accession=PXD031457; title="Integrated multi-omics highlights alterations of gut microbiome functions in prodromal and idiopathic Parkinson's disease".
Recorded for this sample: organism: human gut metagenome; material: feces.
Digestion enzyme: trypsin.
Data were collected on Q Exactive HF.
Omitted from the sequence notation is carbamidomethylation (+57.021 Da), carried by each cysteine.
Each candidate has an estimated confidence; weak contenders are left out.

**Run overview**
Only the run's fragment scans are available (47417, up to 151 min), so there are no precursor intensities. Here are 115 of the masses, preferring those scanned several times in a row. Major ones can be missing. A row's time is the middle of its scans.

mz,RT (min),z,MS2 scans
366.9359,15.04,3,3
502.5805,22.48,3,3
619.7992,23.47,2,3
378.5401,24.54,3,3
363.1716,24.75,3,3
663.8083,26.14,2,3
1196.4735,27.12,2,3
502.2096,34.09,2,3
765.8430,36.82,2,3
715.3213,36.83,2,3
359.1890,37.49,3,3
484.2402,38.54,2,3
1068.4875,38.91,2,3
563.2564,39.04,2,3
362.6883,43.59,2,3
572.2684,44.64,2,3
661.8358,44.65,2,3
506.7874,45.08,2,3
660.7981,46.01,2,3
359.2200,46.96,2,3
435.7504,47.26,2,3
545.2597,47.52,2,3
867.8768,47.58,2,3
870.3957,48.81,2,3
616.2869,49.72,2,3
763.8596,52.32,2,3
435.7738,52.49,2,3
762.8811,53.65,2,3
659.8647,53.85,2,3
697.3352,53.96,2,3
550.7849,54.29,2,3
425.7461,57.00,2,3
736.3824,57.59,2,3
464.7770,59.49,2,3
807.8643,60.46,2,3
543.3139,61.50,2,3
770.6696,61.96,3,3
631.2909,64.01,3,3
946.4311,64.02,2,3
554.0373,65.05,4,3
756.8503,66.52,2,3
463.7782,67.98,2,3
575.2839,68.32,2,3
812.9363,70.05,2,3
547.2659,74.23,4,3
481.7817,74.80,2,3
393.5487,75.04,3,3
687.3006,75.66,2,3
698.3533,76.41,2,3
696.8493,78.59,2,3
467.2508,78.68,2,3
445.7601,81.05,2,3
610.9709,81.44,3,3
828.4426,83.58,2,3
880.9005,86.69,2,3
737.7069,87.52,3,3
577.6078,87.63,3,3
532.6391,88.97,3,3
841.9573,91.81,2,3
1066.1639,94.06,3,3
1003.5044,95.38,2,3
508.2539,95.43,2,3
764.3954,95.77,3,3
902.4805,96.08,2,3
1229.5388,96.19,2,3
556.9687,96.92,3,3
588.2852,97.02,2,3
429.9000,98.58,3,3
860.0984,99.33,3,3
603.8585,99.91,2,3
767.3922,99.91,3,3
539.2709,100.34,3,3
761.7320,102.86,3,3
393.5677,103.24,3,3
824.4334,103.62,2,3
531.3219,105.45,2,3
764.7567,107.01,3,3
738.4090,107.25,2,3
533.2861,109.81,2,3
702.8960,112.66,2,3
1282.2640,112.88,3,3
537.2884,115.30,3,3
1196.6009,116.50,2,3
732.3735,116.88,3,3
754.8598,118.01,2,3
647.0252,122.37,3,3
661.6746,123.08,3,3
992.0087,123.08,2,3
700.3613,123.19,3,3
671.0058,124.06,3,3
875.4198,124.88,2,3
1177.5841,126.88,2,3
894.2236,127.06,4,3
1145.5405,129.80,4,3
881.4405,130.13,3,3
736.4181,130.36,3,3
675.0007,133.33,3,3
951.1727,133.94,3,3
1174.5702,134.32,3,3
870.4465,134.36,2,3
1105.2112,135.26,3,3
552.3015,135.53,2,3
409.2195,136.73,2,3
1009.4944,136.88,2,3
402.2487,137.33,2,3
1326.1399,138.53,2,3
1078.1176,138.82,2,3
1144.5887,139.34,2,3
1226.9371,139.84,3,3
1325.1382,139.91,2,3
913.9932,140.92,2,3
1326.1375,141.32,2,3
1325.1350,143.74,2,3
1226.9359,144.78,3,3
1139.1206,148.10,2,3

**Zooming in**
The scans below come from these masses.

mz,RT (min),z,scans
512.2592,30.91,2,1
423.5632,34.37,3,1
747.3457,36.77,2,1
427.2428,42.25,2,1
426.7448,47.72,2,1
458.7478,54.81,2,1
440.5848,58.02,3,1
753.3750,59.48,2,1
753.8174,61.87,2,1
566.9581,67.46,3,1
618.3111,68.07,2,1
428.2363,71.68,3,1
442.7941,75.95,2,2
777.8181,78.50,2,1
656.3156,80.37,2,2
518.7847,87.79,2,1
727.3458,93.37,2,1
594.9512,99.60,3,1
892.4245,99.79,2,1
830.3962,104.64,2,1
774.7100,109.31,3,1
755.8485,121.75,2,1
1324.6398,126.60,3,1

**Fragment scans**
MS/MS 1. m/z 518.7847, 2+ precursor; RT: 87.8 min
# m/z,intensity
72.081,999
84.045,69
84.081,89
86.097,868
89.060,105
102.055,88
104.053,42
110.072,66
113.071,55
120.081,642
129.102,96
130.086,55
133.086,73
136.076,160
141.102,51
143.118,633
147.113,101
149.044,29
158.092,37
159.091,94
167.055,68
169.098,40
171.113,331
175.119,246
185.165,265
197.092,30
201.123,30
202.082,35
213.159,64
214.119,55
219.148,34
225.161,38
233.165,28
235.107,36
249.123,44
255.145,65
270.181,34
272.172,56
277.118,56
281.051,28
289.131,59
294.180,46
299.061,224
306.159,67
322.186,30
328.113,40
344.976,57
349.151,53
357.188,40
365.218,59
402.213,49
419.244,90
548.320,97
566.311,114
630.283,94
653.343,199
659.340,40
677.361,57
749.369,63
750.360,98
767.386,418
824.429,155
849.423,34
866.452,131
Peaks accounted for: [(175.119, "y1 +R"), (306.159, "y2 +M"), (419.244, "y3 +L"), (566.311, "y4 +F"), (653.343, "y5 +S"), (767.386, "y6 +N"), (866.452, "y7 +V"), (171.113, "b2 +GL"), (270.181, "b3 +V"), (158.092, "y1-NH3"), (289.131, "y2-NH3"), (402.213, "y3-NH3"), (749.369, "y6-H2O"), (750.360, "y6-NH3"), (849.423, "y7-NH3"), (143.118, "a2"), (185.165, "internal LV-CO"), (202.082, "internal NS"), (213.159, "internal LV"), (214.119, "internal VN"), (235.107, "internal SF"), (349.151, "internal NSF"), (72.081, "Imm-V"), (86.097, "Imm-L/I"), (104.053, "Imm-M"), (120.081, "Imm-F")]
Best hit: GLVNSFLMR
ID confidence: 0.99

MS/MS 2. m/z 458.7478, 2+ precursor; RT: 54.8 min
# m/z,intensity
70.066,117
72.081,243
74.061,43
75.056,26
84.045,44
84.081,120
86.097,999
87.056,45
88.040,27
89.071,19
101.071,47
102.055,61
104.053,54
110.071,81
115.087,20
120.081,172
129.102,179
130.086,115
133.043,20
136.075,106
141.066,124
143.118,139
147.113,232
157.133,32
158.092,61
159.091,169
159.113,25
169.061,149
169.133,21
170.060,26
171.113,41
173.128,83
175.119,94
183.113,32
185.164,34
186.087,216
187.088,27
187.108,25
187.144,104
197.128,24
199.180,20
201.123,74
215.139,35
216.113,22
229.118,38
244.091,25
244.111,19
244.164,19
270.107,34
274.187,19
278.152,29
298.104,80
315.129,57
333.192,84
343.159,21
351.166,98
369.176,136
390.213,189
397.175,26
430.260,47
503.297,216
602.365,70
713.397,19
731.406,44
Peaks accounted for: [(147.113, "y1 +K"), (333.192, "y2 +W"), (390.213, "y3 +G"), (503.297, "y4 +L"), (602.365, "y5 +V"), (731.406, "y6 +E"), (186.087, "b2 +AN"), (315.129, "b3 +E"), (129.102, "y1-H2O"), (130.086, "y1-NH3"), (713.397, "y6-H2O"), (169.061, "b2-NH3"), (298.104, "b3-NH3"), (397.175, "b4-NH3"), (158.092, "a2"), (143.118, "internal LG-CO"), (171.113, "internal LG"), (201.123, "internal EV-CO"), (229.118, "internal EV"), (244.091, "internal NE"), (343.159, "internal NEV"), (72.081, "Imm-V"), (84.045, "Imm-E-H2O"), (84.081, "Imm-K-NH3"), (86.097, "Imm-L/I"), (87.056, "Imm-N"), (102.055, "Imm-E"), (159.091, "Imm-W"), (187.088, "b2+i")]
Best hit: ANEVLGWK
ID confidence: 0.95

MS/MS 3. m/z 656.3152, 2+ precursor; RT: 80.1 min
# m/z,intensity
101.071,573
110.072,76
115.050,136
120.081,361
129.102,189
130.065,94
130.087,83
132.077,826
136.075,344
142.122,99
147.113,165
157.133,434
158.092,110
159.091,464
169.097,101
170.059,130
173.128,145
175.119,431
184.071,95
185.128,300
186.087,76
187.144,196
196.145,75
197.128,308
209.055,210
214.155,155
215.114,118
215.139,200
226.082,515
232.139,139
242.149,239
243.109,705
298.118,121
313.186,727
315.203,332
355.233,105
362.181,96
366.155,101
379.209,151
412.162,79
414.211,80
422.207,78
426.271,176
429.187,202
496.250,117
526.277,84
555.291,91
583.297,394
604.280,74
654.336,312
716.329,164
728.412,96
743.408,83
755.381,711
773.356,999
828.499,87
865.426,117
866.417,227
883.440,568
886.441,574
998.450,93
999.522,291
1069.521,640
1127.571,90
Peaks accounted for: [(175.119, "y1 +R"), (232.139, "y2 +G"), (379.209, "y3 +F"), (526.277, "y4 +F"), (583.297, "y5 +G"), (654.336, "y6 +A"), (755.381, "y7 +T"), (883.440, "y8 +Q"), (1069.521, "y9 +W"), (243.109, "b2 +NQ"), (429.187, "b3 +W"), (158.092, "y1-NH3"), (362.181, "y3-NH3"), (865.426, "y8-H2O"), (866.417, "y8-NH3"), (226.082, "b2-NH3"), (412.162, "b3-NH3"), (215.114, "a2"), (101.071, "Imm-Q"), (120.081, "Imm-F"), (159.091, "Imm-W")]
Best hit: NQWQTAGFFGR
ID confidence: 0.99

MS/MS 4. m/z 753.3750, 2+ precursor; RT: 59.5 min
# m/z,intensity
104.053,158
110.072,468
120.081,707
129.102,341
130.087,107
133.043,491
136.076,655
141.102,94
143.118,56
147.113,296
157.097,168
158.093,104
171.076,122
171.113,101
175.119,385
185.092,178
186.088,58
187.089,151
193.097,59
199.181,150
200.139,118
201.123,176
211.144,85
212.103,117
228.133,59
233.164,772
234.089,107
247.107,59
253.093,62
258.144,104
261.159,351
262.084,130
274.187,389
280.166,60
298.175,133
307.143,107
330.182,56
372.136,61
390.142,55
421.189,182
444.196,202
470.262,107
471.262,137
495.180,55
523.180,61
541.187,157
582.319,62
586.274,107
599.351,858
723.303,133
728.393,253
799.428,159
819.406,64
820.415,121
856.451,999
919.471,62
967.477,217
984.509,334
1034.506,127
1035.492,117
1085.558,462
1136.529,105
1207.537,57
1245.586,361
Peaks accounted for: [(175.119, "y1 +R"), (274.187, "y2 +V"), (599.351, "y5 +PVE"), (728.393, "y6 +E"), (799.428, "y7 +A"), (856.451, "y8 +G"), (984.509, "y9 +Q"), (1085.558, "y10 +T"), (1245.586, "y11 +C"), (261.159, "b2 +FI"), (421.189, "b3 +C"), (158.093, "y1-NH3"), (582.319, "y5-NH3"), (967.477, "y9-NH3"), (233.164, "a2"), (186.088, "internal QG"), (234.089, "internal CT-CO"), (262.084, "internal CT"), (372.136, "internal CTQ-H2O"), (390.142, "internal CTQ"), (120.081, "Imm-F"), (133.043, "Imm-C(cam)")]
Best hit: FICTQGAEPVEVR
ID confidence: 0.99

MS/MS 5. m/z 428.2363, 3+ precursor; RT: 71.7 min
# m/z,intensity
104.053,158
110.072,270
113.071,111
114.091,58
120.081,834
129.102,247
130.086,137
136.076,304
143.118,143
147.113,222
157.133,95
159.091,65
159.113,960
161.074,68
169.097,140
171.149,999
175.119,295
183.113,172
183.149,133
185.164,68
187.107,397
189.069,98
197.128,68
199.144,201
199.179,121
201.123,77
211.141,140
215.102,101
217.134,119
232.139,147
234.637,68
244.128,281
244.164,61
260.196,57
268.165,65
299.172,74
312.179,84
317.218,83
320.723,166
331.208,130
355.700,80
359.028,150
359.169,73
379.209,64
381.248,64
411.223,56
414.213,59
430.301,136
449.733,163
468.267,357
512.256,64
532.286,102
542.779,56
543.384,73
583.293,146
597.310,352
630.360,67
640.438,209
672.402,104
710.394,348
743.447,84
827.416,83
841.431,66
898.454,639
Peaks accounted for: [(175.119, "y1 +R"), (232.139, "y2 +G"), (331.208, "y3 +V"), (468.267, "y4 +H"), (234.637, "y4²⁺"), (597.310, "y5 +E"), (710.394, "y6 +L"), (355.700, "y6²⁺"), (841.431, "y7 +M"), (898.454, "y8 +G"), (449.733, "y8²⁺"), (542.779, "y10²⁺ +SV"), (199.144, "b2 +VV"), (268.165, "b3-H2O"), (171.149, "a2"), (244.128, "internal SVG"), (104.053, "Imm-M"), (110.072, "Imm-H")]
Best hit: VVSVGMLEHVGR
ID confidence: 0.99
Probably co-isolated: VDPLIGLK [z=2] - y1 147.113, b2 215.102, y2 260.196, y3 317.218, y4 430.301, y5 543.384, y6 640.438

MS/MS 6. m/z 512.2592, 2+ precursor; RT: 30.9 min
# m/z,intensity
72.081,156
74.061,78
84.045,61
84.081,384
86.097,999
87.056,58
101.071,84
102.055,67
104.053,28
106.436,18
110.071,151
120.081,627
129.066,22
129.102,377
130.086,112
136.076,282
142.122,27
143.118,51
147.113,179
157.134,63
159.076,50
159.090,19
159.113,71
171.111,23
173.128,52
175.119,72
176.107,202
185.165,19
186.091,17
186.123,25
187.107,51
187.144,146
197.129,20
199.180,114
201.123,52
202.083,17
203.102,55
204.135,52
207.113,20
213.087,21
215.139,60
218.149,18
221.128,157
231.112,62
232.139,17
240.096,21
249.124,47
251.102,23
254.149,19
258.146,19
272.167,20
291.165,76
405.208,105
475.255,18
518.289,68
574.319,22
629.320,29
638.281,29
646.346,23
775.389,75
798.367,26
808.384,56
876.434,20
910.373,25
Peaks accounted for: [(147.113, "y1 +K"), (204.135, "y2 +G"), (291.165, "y3 +S"), (405.208, "y4 +N"), (518.289, "y5 +L"), (646.346, "y6 +Q"), (775.389, "y7 +E"), (876.434, "y8 +T"), (249.124, "b2 +FT"), (129.102, "y1-H2O"), (130.086, "y1-NH3"), (186.123, "y2-H2O"), (187.107, "y2-NH3"), (629.320, "y6-NH3"), (231.112, "b2-H2O"), (221.128, "a2"), (202.083, "internal NS"), (74.061, "Imm-T"), (84.045, "Imm-E-H2O"), (84.081, "Imm-K-NH3"), (86.097, "Imm-L/I"), (87.056, "Imm-N"), (101.071, "Imm-Q"), (102.055, "Imm-E"), (120.081, "Imm-F")]
Best hit: FTEQLNSGK
ID confidence: 0.99

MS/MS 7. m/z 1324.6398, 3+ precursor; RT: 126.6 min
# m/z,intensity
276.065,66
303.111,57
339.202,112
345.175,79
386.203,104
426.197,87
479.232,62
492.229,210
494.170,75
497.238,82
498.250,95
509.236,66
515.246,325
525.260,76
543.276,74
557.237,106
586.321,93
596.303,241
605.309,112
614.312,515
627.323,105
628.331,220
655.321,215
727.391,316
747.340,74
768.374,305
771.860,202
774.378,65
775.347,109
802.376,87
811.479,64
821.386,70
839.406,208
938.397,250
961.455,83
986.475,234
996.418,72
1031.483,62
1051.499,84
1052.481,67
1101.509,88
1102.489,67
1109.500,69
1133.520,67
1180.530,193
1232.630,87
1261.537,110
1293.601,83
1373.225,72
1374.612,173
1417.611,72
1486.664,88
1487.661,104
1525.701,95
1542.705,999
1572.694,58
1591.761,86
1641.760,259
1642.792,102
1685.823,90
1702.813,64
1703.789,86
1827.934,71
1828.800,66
Peaks accounted for: [(492.229, "y4"), (605.309, "y5 +I"), (768.374, "y6 +Y"), (839.406, "y7 +A"), (986.475, "y8 +F"), (1101.509, "y9 +D"), (1261.537, "y10 +C"), (1374.612, "y11 +L"), (1542.705, "y13 +PA"), (771.860, "y13²⁺"), (1641.760, "y14 +V"), (821.386, "y14²⁺"), (515.246, "b6"), (614.312, "b7 +V"), (727.391, "b8 +I"), (345.175, "y3-H2O"), (1525.701, "y13-NH3"), (497.238, "b6-H2O"), (596.303, "b7-H2O"), (276.065, "internal CD"), (339.202, "internal IPQ"), (494.170, "internal CDFA"), (557.237, "internal PALCD"), (655.321, "internal PQICGV")]
Best hit: EVAASGVIPQICGVFGNCGGGLSVVPALCDFAYIEESK at M+1
ID confidence: 0.90

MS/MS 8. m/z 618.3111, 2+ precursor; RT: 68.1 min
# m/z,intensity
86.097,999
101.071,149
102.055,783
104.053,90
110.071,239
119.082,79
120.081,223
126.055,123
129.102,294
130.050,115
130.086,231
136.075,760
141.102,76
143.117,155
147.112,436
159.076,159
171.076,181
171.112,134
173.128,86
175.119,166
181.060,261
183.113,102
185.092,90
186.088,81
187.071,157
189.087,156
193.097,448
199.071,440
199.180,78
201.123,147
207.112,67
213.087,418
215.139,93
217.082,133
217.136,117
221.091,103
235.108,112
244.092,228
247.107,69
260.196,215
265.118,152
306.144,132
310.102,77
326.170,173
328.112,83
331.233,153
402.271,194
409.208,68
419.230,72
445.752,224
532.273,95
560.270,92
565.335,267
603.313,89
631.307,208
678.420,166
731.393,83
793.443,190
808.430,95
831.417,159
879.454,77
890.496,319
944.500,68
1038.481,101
Peaks accounted for: [(147.112, "y1 +K"), (260.196, "y2 +I"), (331.233, "y3 +A"), (402.271, "y4 +A"), (565.335, "y5 +Y"), (678.420, "y6 +I"), (793.443, "y7 +D"), (890.496, "y8 +P"), (445.752, "y8²⁺"), (217.082, "b2 +ES"), (129.102, "y1-H2O"), (130.086, "y1-NH3"), (199.071, "b2-H2O"), (328.112, "b3-H2O"), (102.055, "a1"), (189.087, "a2"), (185.092, "internal PD-CO"), (207.112, "internal YA-CO"), (213.087, "internal PD"), (235.108, "internal YA"), (306.144, "internal YAA"), (326.170, "internal PDI"), (419.230, "internal IYAA"), (560.270, "internal PDIYA"), (631.307, "internal PDIYAA"), (86.097, "Imm-L/I"), (136.075, "Imm-Y")]
Best hit: ESEPDIYAAIK
ID confidence: 0.99

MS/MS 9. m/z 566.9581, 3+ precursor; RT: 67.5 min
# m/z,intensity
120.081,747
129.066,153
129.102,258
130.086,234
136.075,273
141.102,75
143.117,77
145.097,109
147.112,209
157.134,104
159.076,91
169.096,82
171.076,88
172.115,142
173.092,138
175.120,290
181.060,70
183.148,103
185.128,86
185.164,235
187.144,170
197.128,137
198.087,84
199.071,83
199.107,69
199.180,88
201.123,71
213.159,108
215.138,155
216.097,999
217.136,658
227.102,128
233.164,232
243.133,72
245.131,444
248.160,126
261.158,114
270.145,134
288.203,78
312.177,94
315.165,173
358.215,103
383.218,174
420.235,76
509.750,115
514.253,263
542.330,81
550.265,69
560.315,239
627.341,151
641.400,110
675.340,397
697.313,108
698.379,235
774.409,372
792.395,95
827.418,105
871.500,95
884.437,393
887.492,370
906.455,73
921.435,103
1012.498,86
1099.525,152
Peaks accounted for: [(175.120, "y1 +R"), (312.177, "y2 +H"), (383.218, "y3 +A"), (514.253, "y4 +M"), (627.341, "y5 +I"), (698.379, "y6 +A"), (827.418, "y7 +E"), (884.437, "y8 +G"), (1012.498, "y9 +Q"), (1099.525, "y10 +S"), (550.265, "y10²⁺"), (216.097, "b2 +TN"), (315.165, "b3 +V"), (198.087, "b2-H2O"), (199.071, "b2-NH3")]
Best hit: TNVLTASQGEAIMAHR
ID confidence: 0.99

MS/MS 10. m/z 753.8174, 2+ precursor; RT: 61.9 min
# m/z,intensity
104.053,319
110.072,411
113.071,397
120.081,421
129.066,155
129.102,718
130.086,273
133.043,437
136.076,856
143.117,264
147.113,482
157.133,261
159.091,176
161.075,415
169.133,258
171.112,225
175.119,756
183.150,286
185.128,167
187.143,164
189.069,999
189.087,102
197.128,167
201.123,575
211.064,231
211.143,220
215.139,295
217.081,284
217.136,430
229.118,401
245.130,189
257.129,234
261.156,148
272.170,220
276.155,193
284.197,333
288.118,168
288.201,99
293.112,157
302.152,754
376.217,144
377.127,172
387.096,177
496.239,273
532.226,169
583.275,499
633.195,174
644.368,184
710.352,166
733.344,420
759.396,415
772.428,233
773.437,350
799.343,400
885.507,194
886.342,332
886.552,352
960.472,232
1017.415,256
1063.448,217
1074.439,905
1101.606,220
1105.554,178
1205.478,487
Peaks accounted for: [(147.113, "y1 +K"), (276.155, "y2 +E"), (496.239, "y4 +GY"), (583.275, "y5 +S"), (799.343, "y7 +SE"), (1017.415, "y9 +MS"), (1074.439, "y10 +G"), (1205.478, "y11 +M"), (189.069, "b2 +GM"), (302.152, "b3 +I"), (129.102, "y1-H2O"), (130.086, "y1-NH3"), (161.075, "a2"), (104.053, "Imm-M"), (136.076, "Imm-Y")]
Best hit: GMIMGMSSESGYEK
ID confidence: 0.99

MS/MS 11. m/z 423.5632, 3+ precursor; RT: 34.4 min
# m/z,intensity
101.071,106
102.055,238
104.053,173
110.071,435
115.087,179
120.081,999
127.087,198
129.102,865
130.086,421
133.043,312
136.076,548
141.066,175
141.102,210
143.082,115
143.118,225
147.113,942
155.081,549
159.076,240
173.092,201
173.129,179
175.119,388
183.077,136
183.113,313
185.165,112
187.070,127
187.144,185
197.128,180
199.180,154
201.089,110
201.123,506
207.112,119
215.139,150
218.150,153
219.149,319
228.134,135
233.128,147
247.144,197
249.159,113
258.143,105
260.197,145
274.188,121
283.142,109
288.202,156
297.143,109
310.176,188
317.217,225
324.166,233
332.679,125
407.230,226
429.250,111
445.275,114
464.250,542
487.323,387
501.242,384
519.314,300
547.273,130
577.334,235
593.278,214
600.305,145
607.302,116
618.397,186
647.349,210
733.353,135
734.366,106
Peaks accounted for: [(147.113, "y1 +K"), (310.176, "y2 +Y"), (407.230, "y3 +P"), (464.250, "y4 +G"), (577.334, "y5 +I"), (228.134, "b2 +VQ"), (593.278, "b5 +HNN"), (297.143, "b5²⁺"), (129.102, "y1-H2O"), (130.086, "y1-NH3"), (101.071, "Imm-Q"), (110.071, "Imm-H"), (136.076, "Imm-Y")]
Best hit: VQHNNVIGPYK
ID confidence: 0.99

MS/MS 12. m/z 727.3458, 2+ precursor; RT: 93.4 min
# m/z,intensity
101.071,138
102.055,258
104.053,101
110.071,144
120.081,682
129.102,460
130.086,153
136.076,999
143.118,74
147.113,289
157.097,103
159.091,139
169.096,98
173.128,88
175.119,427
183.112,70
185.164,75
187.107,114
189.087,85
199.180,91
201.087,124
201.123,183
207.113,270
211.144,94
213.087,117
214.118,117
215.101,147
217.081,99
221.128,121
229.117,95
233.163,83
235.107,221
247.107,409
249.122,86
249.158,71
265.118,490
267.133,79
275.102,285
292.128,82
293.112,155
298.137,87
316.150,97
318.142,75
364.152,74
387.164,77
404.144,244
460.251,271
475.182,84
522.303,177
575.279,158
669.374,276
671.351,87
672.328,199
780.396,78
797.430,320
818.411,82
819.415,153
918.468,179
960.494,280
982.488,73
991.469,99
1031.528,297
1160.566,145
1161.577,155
Peaks accounted for: [(175.119, "y1 +R"), (522.303, "y4 +SFI"), (669.374, "y5 +F"), (797.430, "y6 +Q"), (960.494, "y7 +Y"), (1031.528, "y8 +A"), (1160.566, "y9 +E"), (293.112, "b2 +EY"), (780.396, "y6-NH3"), (275.102, "b2-H2O"), (404.144, "b3-H2O"), (475.182, "b4-H2O"), (102.055, "a1"), (265.118, "a2"), (201.087, "internal EA"), (207.113, "internal AY-CO"), (235.107, "internal AY"), (292.128, "internal YQ"), (364.152, "internal YEA"), (101.071, "Imm-Q"), (120.081, "Imm-F"), (136.076, "Imm-Y"), (1161.577, "y9+i")]
Best hit: EYEAYQFSFIR at M+1
ID confidence: 0.99

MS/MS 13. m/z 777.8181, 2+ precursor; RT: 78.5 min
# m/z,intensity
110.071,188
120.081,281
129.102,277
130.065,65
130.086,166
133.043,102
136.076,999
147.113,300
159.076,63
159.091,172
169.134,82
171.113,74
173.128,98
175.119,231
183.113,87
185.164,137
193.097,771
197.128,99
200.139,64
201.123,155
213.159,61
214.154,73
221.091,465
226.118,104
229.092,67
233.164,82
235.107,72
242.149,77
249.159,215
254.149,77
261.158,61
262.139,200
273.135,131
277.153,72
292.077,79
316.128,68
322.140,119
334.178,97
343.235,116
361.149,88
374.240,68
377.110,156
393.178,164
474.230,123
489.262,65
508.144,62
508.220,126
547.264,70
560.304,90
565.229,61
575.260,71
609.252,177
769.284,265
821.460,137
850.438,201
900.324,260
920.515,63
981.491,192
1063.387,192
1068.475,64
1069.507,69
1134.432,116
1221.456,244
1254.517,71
Peaks accounted for: [(147.113, "y1 +K"), (262.139, "y2 +D"), (393.178, "y3 +M"), (609.252, "y5 +TD"), (769.284, "y6 +C"), (900.324, "y7 +M"), (1063.387, "y8 +Y"), (1134.432, "y9 +A"), (1221.456, "y10 +S"), (221.091, "b2 +GY"), (334.178, "b3 +L"), (129.102, "y1-H2O"), (130.086, "y1-NH3"), (474.230, "b5-H2O"), (193.097, "a2"), (159.076, "internal SA"), (173.128, "internal LS-CO"), (183.113, "internal LS-H2O"), (201.123, "internal LS"), (235.107, "internal AY"), (249.159, "internal YL-CO"), (277.153, "internal YL"), (292.077, "internal MC"), (322.140, "internal SAY"), (377.110, "internal CTD"), (133.043, "Imm-C(cam)"), (136.076, "Imm-Y")]
Best hit: GYLSAYMCTDMDK
ID confidence: 0.99

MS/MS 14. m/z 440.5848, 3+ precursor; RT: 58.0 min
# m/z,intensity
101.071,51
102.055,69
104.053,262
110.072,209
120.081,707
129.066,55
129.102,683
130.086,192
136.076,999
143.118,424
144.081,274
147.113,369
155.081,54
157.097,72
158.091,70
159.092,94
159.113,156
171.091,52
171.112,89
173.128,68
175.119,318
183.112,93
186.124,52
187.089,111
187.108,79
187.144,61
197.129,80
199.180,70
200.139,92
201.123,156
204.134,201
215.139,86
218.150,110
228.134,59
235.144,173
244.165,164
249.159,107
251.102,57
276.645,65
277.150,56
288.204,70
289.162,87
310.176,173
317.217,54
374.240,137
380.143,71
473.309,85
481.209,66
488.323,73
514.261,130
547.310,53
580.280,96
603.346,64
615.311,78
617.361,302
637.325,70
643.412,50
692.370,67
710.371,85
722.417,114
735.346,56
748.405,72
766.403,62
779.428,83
Peaks accounted for: [(147.113, "y1 +K"), (204.134, "y2 +G"), (317.217, "y3 +L"), (159.113, "y3²⁺"), (374.240, "y4 +G"), (473.309, "y5 +V"), (643.412, "y7 +GI"), (129.066, "b2 +AG"), (481.209, "b5 +THN"), (580.280, "b6 +V"), (129.102, "y1-H2O"), (130.086, "y1-NH3"), (186.124, "y2-H2O"), (187.108, "y2-NH3"), (101.071, "a2"), (110.072, "Imm-H")]
Best hit: AGTHNVPGIVGLGK
ID confidence: 0.99

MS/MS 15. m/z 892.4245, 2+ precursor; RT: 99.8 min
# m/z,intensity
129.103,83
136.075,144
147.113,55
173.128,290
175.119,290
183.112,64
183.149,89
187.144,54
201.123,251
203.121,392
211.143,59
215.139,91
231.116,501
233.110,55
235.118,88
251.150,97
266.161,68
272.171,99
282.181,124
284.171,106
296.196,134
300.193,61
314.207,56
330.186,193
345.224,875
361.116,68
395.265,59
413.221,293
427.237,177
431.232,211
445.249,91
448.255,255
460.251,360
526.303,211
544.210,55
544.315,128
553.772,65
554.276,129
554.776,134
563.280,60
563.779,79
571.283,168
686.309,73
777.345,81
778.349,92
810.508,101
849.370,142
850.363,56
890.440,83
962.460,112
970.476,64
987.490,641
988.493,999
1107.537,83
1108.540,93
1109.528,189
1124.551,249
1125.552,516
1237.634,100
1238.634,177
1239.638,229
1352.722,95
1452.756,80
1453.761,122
Peaks accounted for: [(147.113, "y1 +K"), (284.171, "y2 +H"), (571.283, "y5 +GTE"), (686.309, "y6 +D"), (849.370, "y7 +Y"), (962.460, "y8 +I"), (1109.528, "y9 +F"), (201.123, "b2 +SL"), (129.103, "y1-H2O"), (266.161, "y2-H2O"), (183.112, "b2-H2O"), (544.210, "b5-NH3"), (173.128, "a2"), (136.075, "Imm-Y")]
Best hit: SLMDNLFIYDGTEHK at M+1
ID confidence: 0.99

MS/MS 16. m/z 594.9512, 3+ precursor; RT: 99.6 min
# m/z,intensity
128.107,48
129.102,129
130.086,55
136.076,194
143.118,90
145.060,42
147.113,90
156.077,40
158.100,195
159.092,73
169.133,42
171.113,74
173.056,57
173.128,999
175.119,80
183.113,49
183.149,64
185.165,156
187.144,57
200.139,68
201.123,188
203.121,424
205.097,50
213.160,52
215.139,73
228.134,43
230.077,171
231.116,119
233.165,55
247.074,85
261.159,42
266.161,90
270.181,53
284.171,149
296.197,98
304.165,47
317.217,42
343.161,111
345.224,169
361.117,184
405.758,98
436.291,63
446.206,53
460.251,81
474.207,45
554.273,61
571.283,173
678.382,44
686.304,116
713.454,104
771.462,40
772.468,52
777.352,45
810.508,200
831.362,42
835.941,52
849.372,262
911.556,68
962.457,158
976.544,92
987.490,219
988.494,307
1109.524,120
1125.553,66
Peaks accounted for: [(147.113, "y1 +K"), (284.171, "y2 +H"), (571.283, "y5 +GTE"), (686.304, "y6 +D"), (849.372, "y7 +Y"), (962.457, "y8 +I"), (1109.524, "y9 +F"), (201.123, "b2 +SL"), (129.102, "y1-H2O"), (130.086, "y1-NH3"), (266.161, "y2-H2O"), (831.362, "y7-H2O"), (183.113, "b2-H2O"), (173.128, "a2"), (343.161, "internal DNL"), (361.117, "internal MDN"), (136.076, "Imm-Y")]
Best hit: SLMDNLFIYDGTEHK
ID confidence: 0.99
Probably co-isolated: MVVTLIHPIAMDDGLR [z=3] - y1 175.119, b2 231.116, y3 345.224, y4 460.251, y7 777.352, y9 987.490

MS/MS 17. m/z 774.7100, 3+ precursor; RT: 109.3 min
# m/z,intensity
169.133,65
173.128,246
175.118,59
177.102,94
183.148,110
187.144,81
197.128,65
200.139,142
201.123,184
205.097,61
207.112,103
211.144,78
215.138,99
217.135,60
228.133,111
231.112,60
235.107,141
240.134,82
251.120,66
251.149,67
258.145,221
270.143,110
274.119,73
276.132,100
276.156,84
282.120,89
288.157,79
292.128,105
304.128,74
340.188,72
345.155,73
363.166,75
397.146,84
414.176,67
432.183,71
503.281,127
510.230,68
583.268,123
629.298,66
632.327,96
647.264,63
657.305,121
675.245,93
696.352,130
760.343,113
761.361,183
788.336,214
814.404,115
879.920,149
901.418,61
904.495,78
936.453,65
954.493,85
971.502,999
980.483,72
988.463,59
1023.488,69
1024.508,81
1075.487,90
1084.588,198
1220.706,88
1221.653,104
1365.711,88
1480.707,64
Peaks accounted for: [(276.156, "y2 +EK"), (503.281, "y4 +NI"), (632.327, "y5 +E"), (761.361, "y6 +E"), (971.502, "y8 +PI"), (1084.588, "y9 +L"), (1221.653, "y10 +H"), (1365.711, "y12 +GS"), (1480.707, "y13 +D"), (814.404, "y14²⁺ +F"), (879.920, "y15²⁺ +M"), (936.453, "y16²⁺ +I"), (276.132, "b3 +AGF"), (363.166, "b4 +S"), (1023.488, "b19²⁺"), (258.145, "y2-H2O"), (954.493, "y8-NH3"), (345.155, "b4-H2O"), (432.183, "b5-H2O"), (173.128, "internal SI-CO"), (177.102, "internal GF-CO"), (183.148, "internal LP-CO"), (200.139, "internal NI-CO"), (201.123, "internal SI"), (205.097, "internal GF"), (207.112, "internal FS-CO"), (211.144, "internal LP"), (228.133, "internal NI"), (235.107, "internal FS"), (251.149, "internal HL"), (270.143, "internal SSI-H2O"), (274.119, "internal GFS-H2O"), (282.120, "internal GSH"), (288.157, "internal SSI"), (292.128, "internal GFS"), (340.188, "internal PIE"), (397.146, "internal DGSH"), (583.268, "internal PIEEN"), (696.352, "internal PIEENI")]
Best hit: AGFSSIMFDGSHLPIEENIEK at M+1
ID confidence: 0.99

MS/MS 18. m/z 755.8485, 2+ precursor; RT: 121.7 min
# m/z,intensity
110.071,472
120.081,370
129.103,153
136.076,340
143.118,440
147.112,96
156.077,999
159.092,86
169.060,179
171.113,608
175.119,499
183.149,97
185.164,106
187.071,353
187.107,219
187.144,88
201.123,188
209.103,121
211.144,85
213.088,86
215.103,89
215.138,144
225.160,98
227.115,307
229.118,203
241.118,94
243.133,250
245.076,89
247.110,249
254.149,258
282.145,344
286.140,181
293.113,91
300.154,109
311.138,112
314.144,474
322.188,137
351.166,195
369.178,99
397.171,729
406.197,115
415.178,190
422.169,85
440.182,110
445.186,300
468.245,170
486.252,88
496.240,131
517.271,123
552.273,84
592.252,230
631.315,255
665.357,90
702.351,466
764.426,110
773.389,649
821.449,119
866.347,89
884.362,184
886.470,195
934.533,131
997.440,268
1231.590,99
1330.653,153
Peaks accounted for: [(156.077, "y1 +H"), (227.115, "y2 +A"), (314.144, "y3 +S"), (445.186, "y4 +M"), (592.252, "y5 +F"), (884.362, "y7 +EY"), (997.440, "y8 +L"), (187.071, "b2 +EG"), (300.154, "b3 +L"), (415.178, "b4 +D"), (209.103, "y2-H2O"), (866.347, "y7-H2O"), (169.060, "b2-H2O"), (282.145, "b3-H2O"), (397.171, "b4-H2O"), (496.240, "b5-H2O"), (143.118, "internal GL-CO"), (171.113, "internal GL"), (187.107, "internal DV-CO"), (201.123, "internal LD-CO"), (215.103, "internal DV"), (215.138, "internal LE-CO"), (229.118, "internal LD"), (243.133, "internal LE"), (286.140, "internal GLD"), (293.113, "internal EY"), (311.138, "internal YF"), (406.197, "internal LEY"), (422.169, "internal EYF-H2O"), (440.182, "internal EYF"), (110.071, "Imm-H"), (120.081, "Imm-F"), (136.076, "Imm-Y")]
Best hit: EGLDVLEYFMSAH
ID confidence: 0.99

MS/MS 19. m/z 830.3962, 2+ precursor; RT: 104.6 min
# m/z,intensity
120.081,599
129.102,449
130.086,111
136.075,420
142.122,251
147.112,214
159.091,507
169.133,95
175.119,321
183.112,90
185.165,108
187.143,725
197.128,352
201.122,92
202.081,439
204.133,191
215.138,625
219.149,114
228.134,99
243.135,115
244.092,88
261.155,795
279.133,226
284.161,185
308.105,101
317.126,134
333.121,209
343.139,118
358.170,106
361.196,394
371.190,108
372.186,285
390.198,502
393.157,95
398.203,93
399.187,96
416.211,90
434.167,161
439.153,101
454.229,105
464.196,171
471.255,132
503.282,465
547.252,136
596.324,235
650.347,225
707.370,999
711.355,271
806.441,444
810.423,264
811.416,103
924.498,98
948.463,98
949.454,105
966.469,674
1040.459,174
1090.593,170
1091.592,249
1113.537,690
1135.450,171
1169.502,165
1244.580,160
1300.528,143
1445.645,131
Peaks accounted for: [(147.112, "y1 +K"), (204.133, "y2 +G"), (261.155, "y3 +G"), (390.198, "y4 +E"), (503.282, "y5 +L"), (650.347, "y6 +F"), (707.370, "y7 +G"), (806.441, "y8 +V"), (966.469, "y9 +C"), (1113.537, "y10 +F"), (1244.580, "y11 +M"), (1445.645, "y13 +SN"), (215.138, "b2 +IT"), (416.211, "b4 +SN"), (547.252, "b5 +M"), (129.102, "y1-H2O"), (130.086, "y1-NH3"), (372.186, "y4-H2O"), (948.463, "y9-H2O"), (197.128, "b2-H2O"), (284.161, "b3-H2O"), (398.203, "b4-H2O"), (399.187, "b4-NH3"), (187.143, "a2"), (202.081, "internal SN"), (243.135, "internal LE"), (244.092, "internal EGG"), (308.105, "internal FC"), (317.126, "internal CVG"), (333.121, "internal SNM"), (393.157, "internal NMF"), (434.167, "internal TSNM"), (464.196, "internal FCVG"), (120.081, "Imm-F")]
Best hit: ITSNMFCVGFLEGGK
ID confidence: 0.60
Lower-ranked matches: ITNSMFCVGFLEGGK, 0.40
Another sequence also explains some of the peaks.

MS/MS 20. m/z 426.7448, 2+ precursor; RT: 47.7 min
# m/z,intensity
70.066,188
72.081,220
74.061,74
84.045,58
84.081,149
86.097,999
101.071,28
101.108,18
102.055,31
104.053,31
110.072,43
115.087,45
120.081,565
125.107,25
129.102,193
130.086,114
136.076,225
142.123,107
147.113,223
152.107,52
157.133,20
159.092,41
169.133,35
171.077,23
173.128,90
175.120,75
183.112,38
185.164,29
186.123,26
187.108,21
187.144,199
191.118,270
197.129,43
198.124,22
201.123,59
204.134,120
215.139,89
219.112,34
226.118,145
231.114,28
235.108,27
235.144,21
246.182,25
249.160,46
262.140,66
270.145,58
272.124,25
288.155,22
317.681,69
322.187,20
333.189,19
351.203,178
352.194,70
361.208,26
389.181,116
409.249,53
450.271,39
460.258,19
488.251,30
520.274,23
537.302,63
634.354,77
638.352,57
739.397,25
Peaks accounted for: [(147.113, "y1 +K"), (204.134, "y2 +G"), (351.203, "y3 +F"), (450.271, "y4 +V"), (537.302, "y5 +S"), (638.352, "y6 +T"), (739.397, "y7 +T"), (215.139, "b2 +LT"), (129.102, "y1-H2O"), (130.086, "y1-NH3"), (186.123, "y2-H2O"), (187.108, "y2-NH3"), (520.274, "y5-NH3"), (197.129, "b2-H2O"), (187.144, "a2"), (270.145, "internal TSV-H2O"), (288.155, "internal TSV"), (72.081, "Imm-V"), (74.061, "Imm-T"), (84.081, "Imm-K-NH3"), (86.097, "Imm-L/I"), (101.108, "Imm-K"), (120.081, "Imm-F")]
Best hit: LTTSVFGK
ID confidence: 0.99

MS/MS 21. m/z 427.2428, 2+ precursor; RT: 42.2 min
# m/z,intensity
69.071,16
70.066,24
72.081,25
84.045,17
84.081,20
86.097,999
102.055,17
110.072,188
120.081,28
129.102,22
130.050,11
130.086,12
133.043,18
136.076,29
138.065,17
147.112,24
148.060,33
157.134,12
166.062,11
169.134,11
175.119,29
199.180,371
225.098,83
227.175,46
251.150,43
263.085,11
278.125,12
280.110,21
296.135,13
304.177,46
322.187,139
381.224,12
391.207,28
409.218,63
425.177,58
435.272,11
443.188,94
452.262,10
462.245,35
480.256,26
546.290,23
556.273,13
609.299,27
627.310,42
Peaks accounted for: [(148.060, "y1 +E"), (443.188, "y4 +HSA"), (556.273, "y5 +L"), (627.310, "y6 +A"), (227.175, "b2 +LI"), (130.050, "y1-H2O"), (425.177, "y4-H2O"), (609.299, "y6-H2O"), (199.180, "a2"), (225.098, "internal HS"), (251.150, "internal LH"), (278.125, "internal HSA-H2O"), (296.135, "internal HSA"), (322.187, "internal ALH"), (409.218, "internal ALHS"), (435.272, "internal IALH"), (84.045, "Imm-E-H2O"), (86.097, "Imm-L/I"), (102.055, "Imm-E"), (110.072, "Imm-H")]
Best hit: LIALHSAE
ID confidence: 0.95

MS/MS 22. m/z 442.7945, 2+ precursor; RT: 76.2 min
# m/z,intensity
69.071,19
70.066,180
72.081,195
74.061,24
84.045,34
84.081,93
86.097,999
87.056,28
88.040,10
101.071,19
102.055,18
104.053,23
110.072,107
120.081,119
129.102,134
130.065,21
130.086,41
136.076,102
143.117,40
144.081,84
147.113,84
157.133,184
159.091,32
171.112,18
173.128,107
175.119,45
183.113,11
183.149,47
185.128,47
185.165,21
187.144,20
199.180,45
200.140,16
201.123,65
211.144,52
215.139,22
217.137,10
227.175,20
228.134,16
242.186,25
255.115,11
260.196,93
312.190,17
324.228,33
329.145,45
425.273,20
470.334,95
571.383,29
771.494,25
Peaks accounted for: [(147.113, "y1 +K"), (260.196, "y2 +L"), (470.334, "y4 +PI"), (571.383, "y5 +T"), (771.494, "y7 +SI"), (201.123, "b2 +LS"), (129.102, "y1-H2O"), (130.086, "y1-NH3"), (242.186, "y2-H2O"), (183.113, "b2-H2O"), (173.128, "a2"), (183.149, "internal PI-CO"), (187.144, "internal IT-CO"), (199.180, "internal IL-CO"), (211.144, "internal PI"), (215.139, "internal IT"), (227.175, "internal IL"), (312.190, "internal ITP"), (324.228, "internal PIL"), (425.273, "internal ITPI"), (70.066, "Imm-P"), (74.061, "Imm-T"), (84.081, "Imm-K-NH3"), (86.097, "Imm-L/I")]
Best hit: LSITPILK
ID confidence: 0.99

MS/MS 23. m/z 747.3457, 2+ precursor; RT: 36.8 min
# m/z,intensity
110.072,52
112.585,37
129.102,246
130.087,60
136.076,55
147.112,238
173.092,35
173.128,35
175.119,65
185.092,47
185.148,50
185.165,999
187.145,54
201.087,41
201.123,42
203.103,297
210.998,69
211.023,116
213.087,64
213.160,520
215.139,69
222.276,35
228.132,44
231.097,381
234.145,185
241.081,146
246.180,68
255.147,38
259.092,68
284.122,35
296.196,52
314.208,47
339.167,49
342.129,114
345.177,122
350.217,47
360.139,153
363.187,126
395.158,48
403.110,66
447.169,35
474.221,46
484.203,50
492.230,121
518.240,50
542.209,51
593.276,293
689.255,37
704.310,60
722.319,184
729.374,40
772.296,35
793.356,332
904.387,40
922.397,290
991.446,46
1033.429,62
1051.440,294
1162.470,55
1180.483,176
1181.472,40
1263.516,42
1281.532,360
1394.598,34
Peaks accounted for: [(147.112, "y1 +K"), (234.145, "y2 +S"), (363.187, "y3 +E"), (492.230, "y4 +E"), (593.276, "y5 +T"), (722.319, "y6 +E"), (793.356, "y7 +A"), (922.397, "y8 +E"), (1051.440, "y9 +E"), (1180.483, "y10 +E"), (1281.532, "y11 +T"), (213.160, "b2 +VL"), (314.208, "b3 +T"), (129.102, "y1-H2O"), (130.087, "y1-NH3"), (345.177, "y3-H2O"), (474.221, "y4-H2O"), (704.310, "y6-H2O"), (904.387, "y8-H2O"), (1033.429, "y9-H2O"), (1162.470, "y10-H2O"), (1263.516, "y11-H2O"), (296.196, "b3-H2O"), (185.165, "a2"), (173.092, "internal EA-CO"), (187.145, "internal LT-CO"), (201.087, "internal EA"), (203.103, "internal TE-CO"), (213.087, "internal TE-H2O"), (215.139, "internal LT"), (231.097, "internal TE"), (241.081, "internal EE-H2O"), (259.092, "internal EE"), (342.129, "internal TEE-H2O"), (360.139, "internal TEE"), (447.169, "internal TEES")]
Best hit: VLTEEEAETEESK
ID confidence: 0.99

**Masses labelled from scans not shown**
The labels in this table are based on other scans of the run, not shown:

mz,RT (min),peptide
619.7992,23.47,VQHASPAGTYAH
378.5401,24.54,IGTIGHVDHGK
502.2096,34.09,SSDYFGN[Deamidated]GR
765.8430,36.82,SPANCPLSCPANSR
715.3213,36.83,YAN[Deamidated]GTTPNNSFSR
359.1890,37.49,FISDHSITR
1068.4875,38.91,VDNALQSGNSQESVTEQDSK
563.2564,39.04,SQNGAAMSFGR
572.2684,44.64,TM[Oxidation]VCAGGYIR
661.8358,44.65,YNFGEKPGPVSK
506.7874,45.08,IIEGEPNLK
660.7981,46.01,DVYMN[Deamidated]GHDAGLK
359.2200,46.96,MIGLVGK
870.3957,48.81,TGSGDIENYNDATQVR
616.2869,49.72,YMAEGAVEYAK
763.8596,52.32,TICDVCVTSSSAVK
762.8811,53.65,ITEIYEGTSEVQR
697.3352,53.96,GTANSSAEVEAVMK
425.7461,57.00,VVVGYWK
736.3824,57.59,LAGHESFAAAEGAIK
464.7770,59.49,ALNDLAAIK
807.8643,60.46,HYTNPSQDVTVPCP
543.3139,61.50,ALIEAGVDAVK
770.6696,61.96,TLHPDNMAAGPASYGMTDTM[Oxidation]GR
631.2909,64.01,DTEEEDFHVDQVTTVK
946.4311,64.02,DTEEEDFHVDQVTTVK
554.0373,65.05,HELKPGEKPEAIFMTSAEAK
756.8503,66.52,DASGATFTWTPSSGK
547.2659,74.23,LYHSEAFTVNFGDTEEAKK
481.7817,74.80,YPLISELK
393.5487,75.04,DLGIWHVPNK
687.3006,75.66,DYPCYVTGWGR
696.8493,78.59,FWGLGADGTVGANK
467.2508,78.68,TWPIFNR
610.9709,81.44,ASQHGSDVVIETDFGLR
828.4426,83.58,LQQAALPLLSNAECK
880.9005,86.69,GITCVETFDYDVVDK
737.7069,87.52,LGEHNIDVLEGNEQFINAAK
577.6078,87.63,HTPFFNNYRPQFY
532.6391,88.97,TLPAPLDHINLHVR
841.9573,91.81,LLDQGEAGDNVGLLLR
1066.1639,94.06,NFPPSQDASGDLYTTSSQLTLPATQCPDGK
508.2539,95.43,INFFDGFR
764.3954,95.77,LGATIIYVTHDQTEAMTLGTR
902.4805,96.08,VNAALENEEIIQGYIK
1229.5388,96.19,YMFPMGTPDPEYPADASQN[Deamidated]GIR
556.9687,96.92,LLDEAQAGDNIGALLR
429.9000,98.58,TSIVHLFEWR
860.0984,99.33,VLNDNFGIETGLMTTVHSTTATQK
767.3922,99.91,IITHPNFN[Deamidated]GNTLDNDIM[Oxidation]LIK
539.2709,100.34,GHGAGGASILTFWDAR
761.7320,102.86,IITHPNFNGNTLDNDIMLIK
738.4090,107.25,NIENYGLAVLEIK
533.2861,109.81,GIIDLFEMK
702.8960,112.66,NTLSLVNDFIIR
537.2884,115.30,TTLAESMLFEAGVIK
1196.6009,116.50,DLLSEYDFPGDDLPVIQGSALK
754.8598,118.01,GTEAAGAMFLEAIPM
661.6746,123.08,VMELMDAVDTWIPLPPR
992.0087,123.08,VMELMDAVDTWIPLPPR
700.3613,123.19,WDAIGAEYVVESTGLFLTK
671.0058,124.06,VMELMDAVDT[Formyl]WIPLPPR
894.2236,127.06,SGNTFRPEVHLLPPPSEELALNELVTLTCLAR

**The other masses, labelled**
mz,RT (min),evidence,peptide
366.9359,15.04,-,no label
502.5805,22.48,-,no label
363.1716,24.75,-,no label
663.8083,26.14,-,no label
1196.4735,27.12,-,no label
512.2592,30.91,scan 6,FTEQLNSGK
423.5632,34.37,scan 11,VQHNNVIGPYK
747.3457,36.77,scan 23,VLTEEEAETEESK
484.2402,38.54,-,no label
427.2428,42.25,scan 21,LIALHSAE
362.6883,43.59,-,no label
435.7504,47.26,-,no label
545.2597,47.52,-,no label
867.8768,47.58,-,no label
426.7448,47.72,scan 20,LTTSVFGK
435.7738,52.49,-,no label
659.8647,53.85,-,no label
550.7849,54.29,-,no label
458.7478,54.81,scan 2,ANEVLGWK
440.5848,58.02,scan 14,AGTHNVPGIVGLGK
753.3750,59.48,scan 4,FICTQGAEPVEVR
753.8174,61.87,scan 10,GMIMGMSSESGYEK
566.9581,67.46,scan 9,TNVLTASQGEAIMAHR
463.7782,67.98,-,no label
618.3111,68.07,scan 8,ESEPDIYAAIK
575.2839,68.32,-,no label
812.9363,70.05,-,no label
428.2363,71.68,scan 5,VVSVGMLEHVGR
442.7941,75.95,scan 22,LSITPILK
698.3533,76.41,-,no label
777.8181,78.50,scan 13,GYLSAYMCTDMDK
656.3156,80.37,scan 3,NQWQTAGFFGR
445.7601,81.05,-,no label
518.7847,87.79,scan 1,GLVNSFLMR
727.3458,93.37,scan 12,EYEAYQFSFIR at M+1
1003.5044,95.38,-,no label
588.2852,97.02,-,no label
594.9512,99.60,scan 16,SLMDNLFIYDGTEHK
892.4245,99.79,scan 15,SLMDNLFIYDGTEHK at M+1
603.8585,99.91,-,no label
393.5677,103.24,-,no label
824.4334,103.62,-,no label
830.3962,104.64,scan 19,ITSNMFCVGFLEGGK (uncertain)
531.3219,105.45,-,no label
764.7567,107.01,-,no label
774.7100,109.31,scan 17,AGFSSIMFDGSHLPIEENIEK at M+1
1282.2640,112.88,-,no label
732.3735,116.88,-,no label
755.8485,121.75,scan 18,EGLDVLEYFMSAH
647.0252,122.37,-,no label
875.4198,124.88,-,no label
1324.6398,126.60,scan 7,EVAASGVIPQICGVFGNCGGGLSVVPALCDFAYIEESK at M+1
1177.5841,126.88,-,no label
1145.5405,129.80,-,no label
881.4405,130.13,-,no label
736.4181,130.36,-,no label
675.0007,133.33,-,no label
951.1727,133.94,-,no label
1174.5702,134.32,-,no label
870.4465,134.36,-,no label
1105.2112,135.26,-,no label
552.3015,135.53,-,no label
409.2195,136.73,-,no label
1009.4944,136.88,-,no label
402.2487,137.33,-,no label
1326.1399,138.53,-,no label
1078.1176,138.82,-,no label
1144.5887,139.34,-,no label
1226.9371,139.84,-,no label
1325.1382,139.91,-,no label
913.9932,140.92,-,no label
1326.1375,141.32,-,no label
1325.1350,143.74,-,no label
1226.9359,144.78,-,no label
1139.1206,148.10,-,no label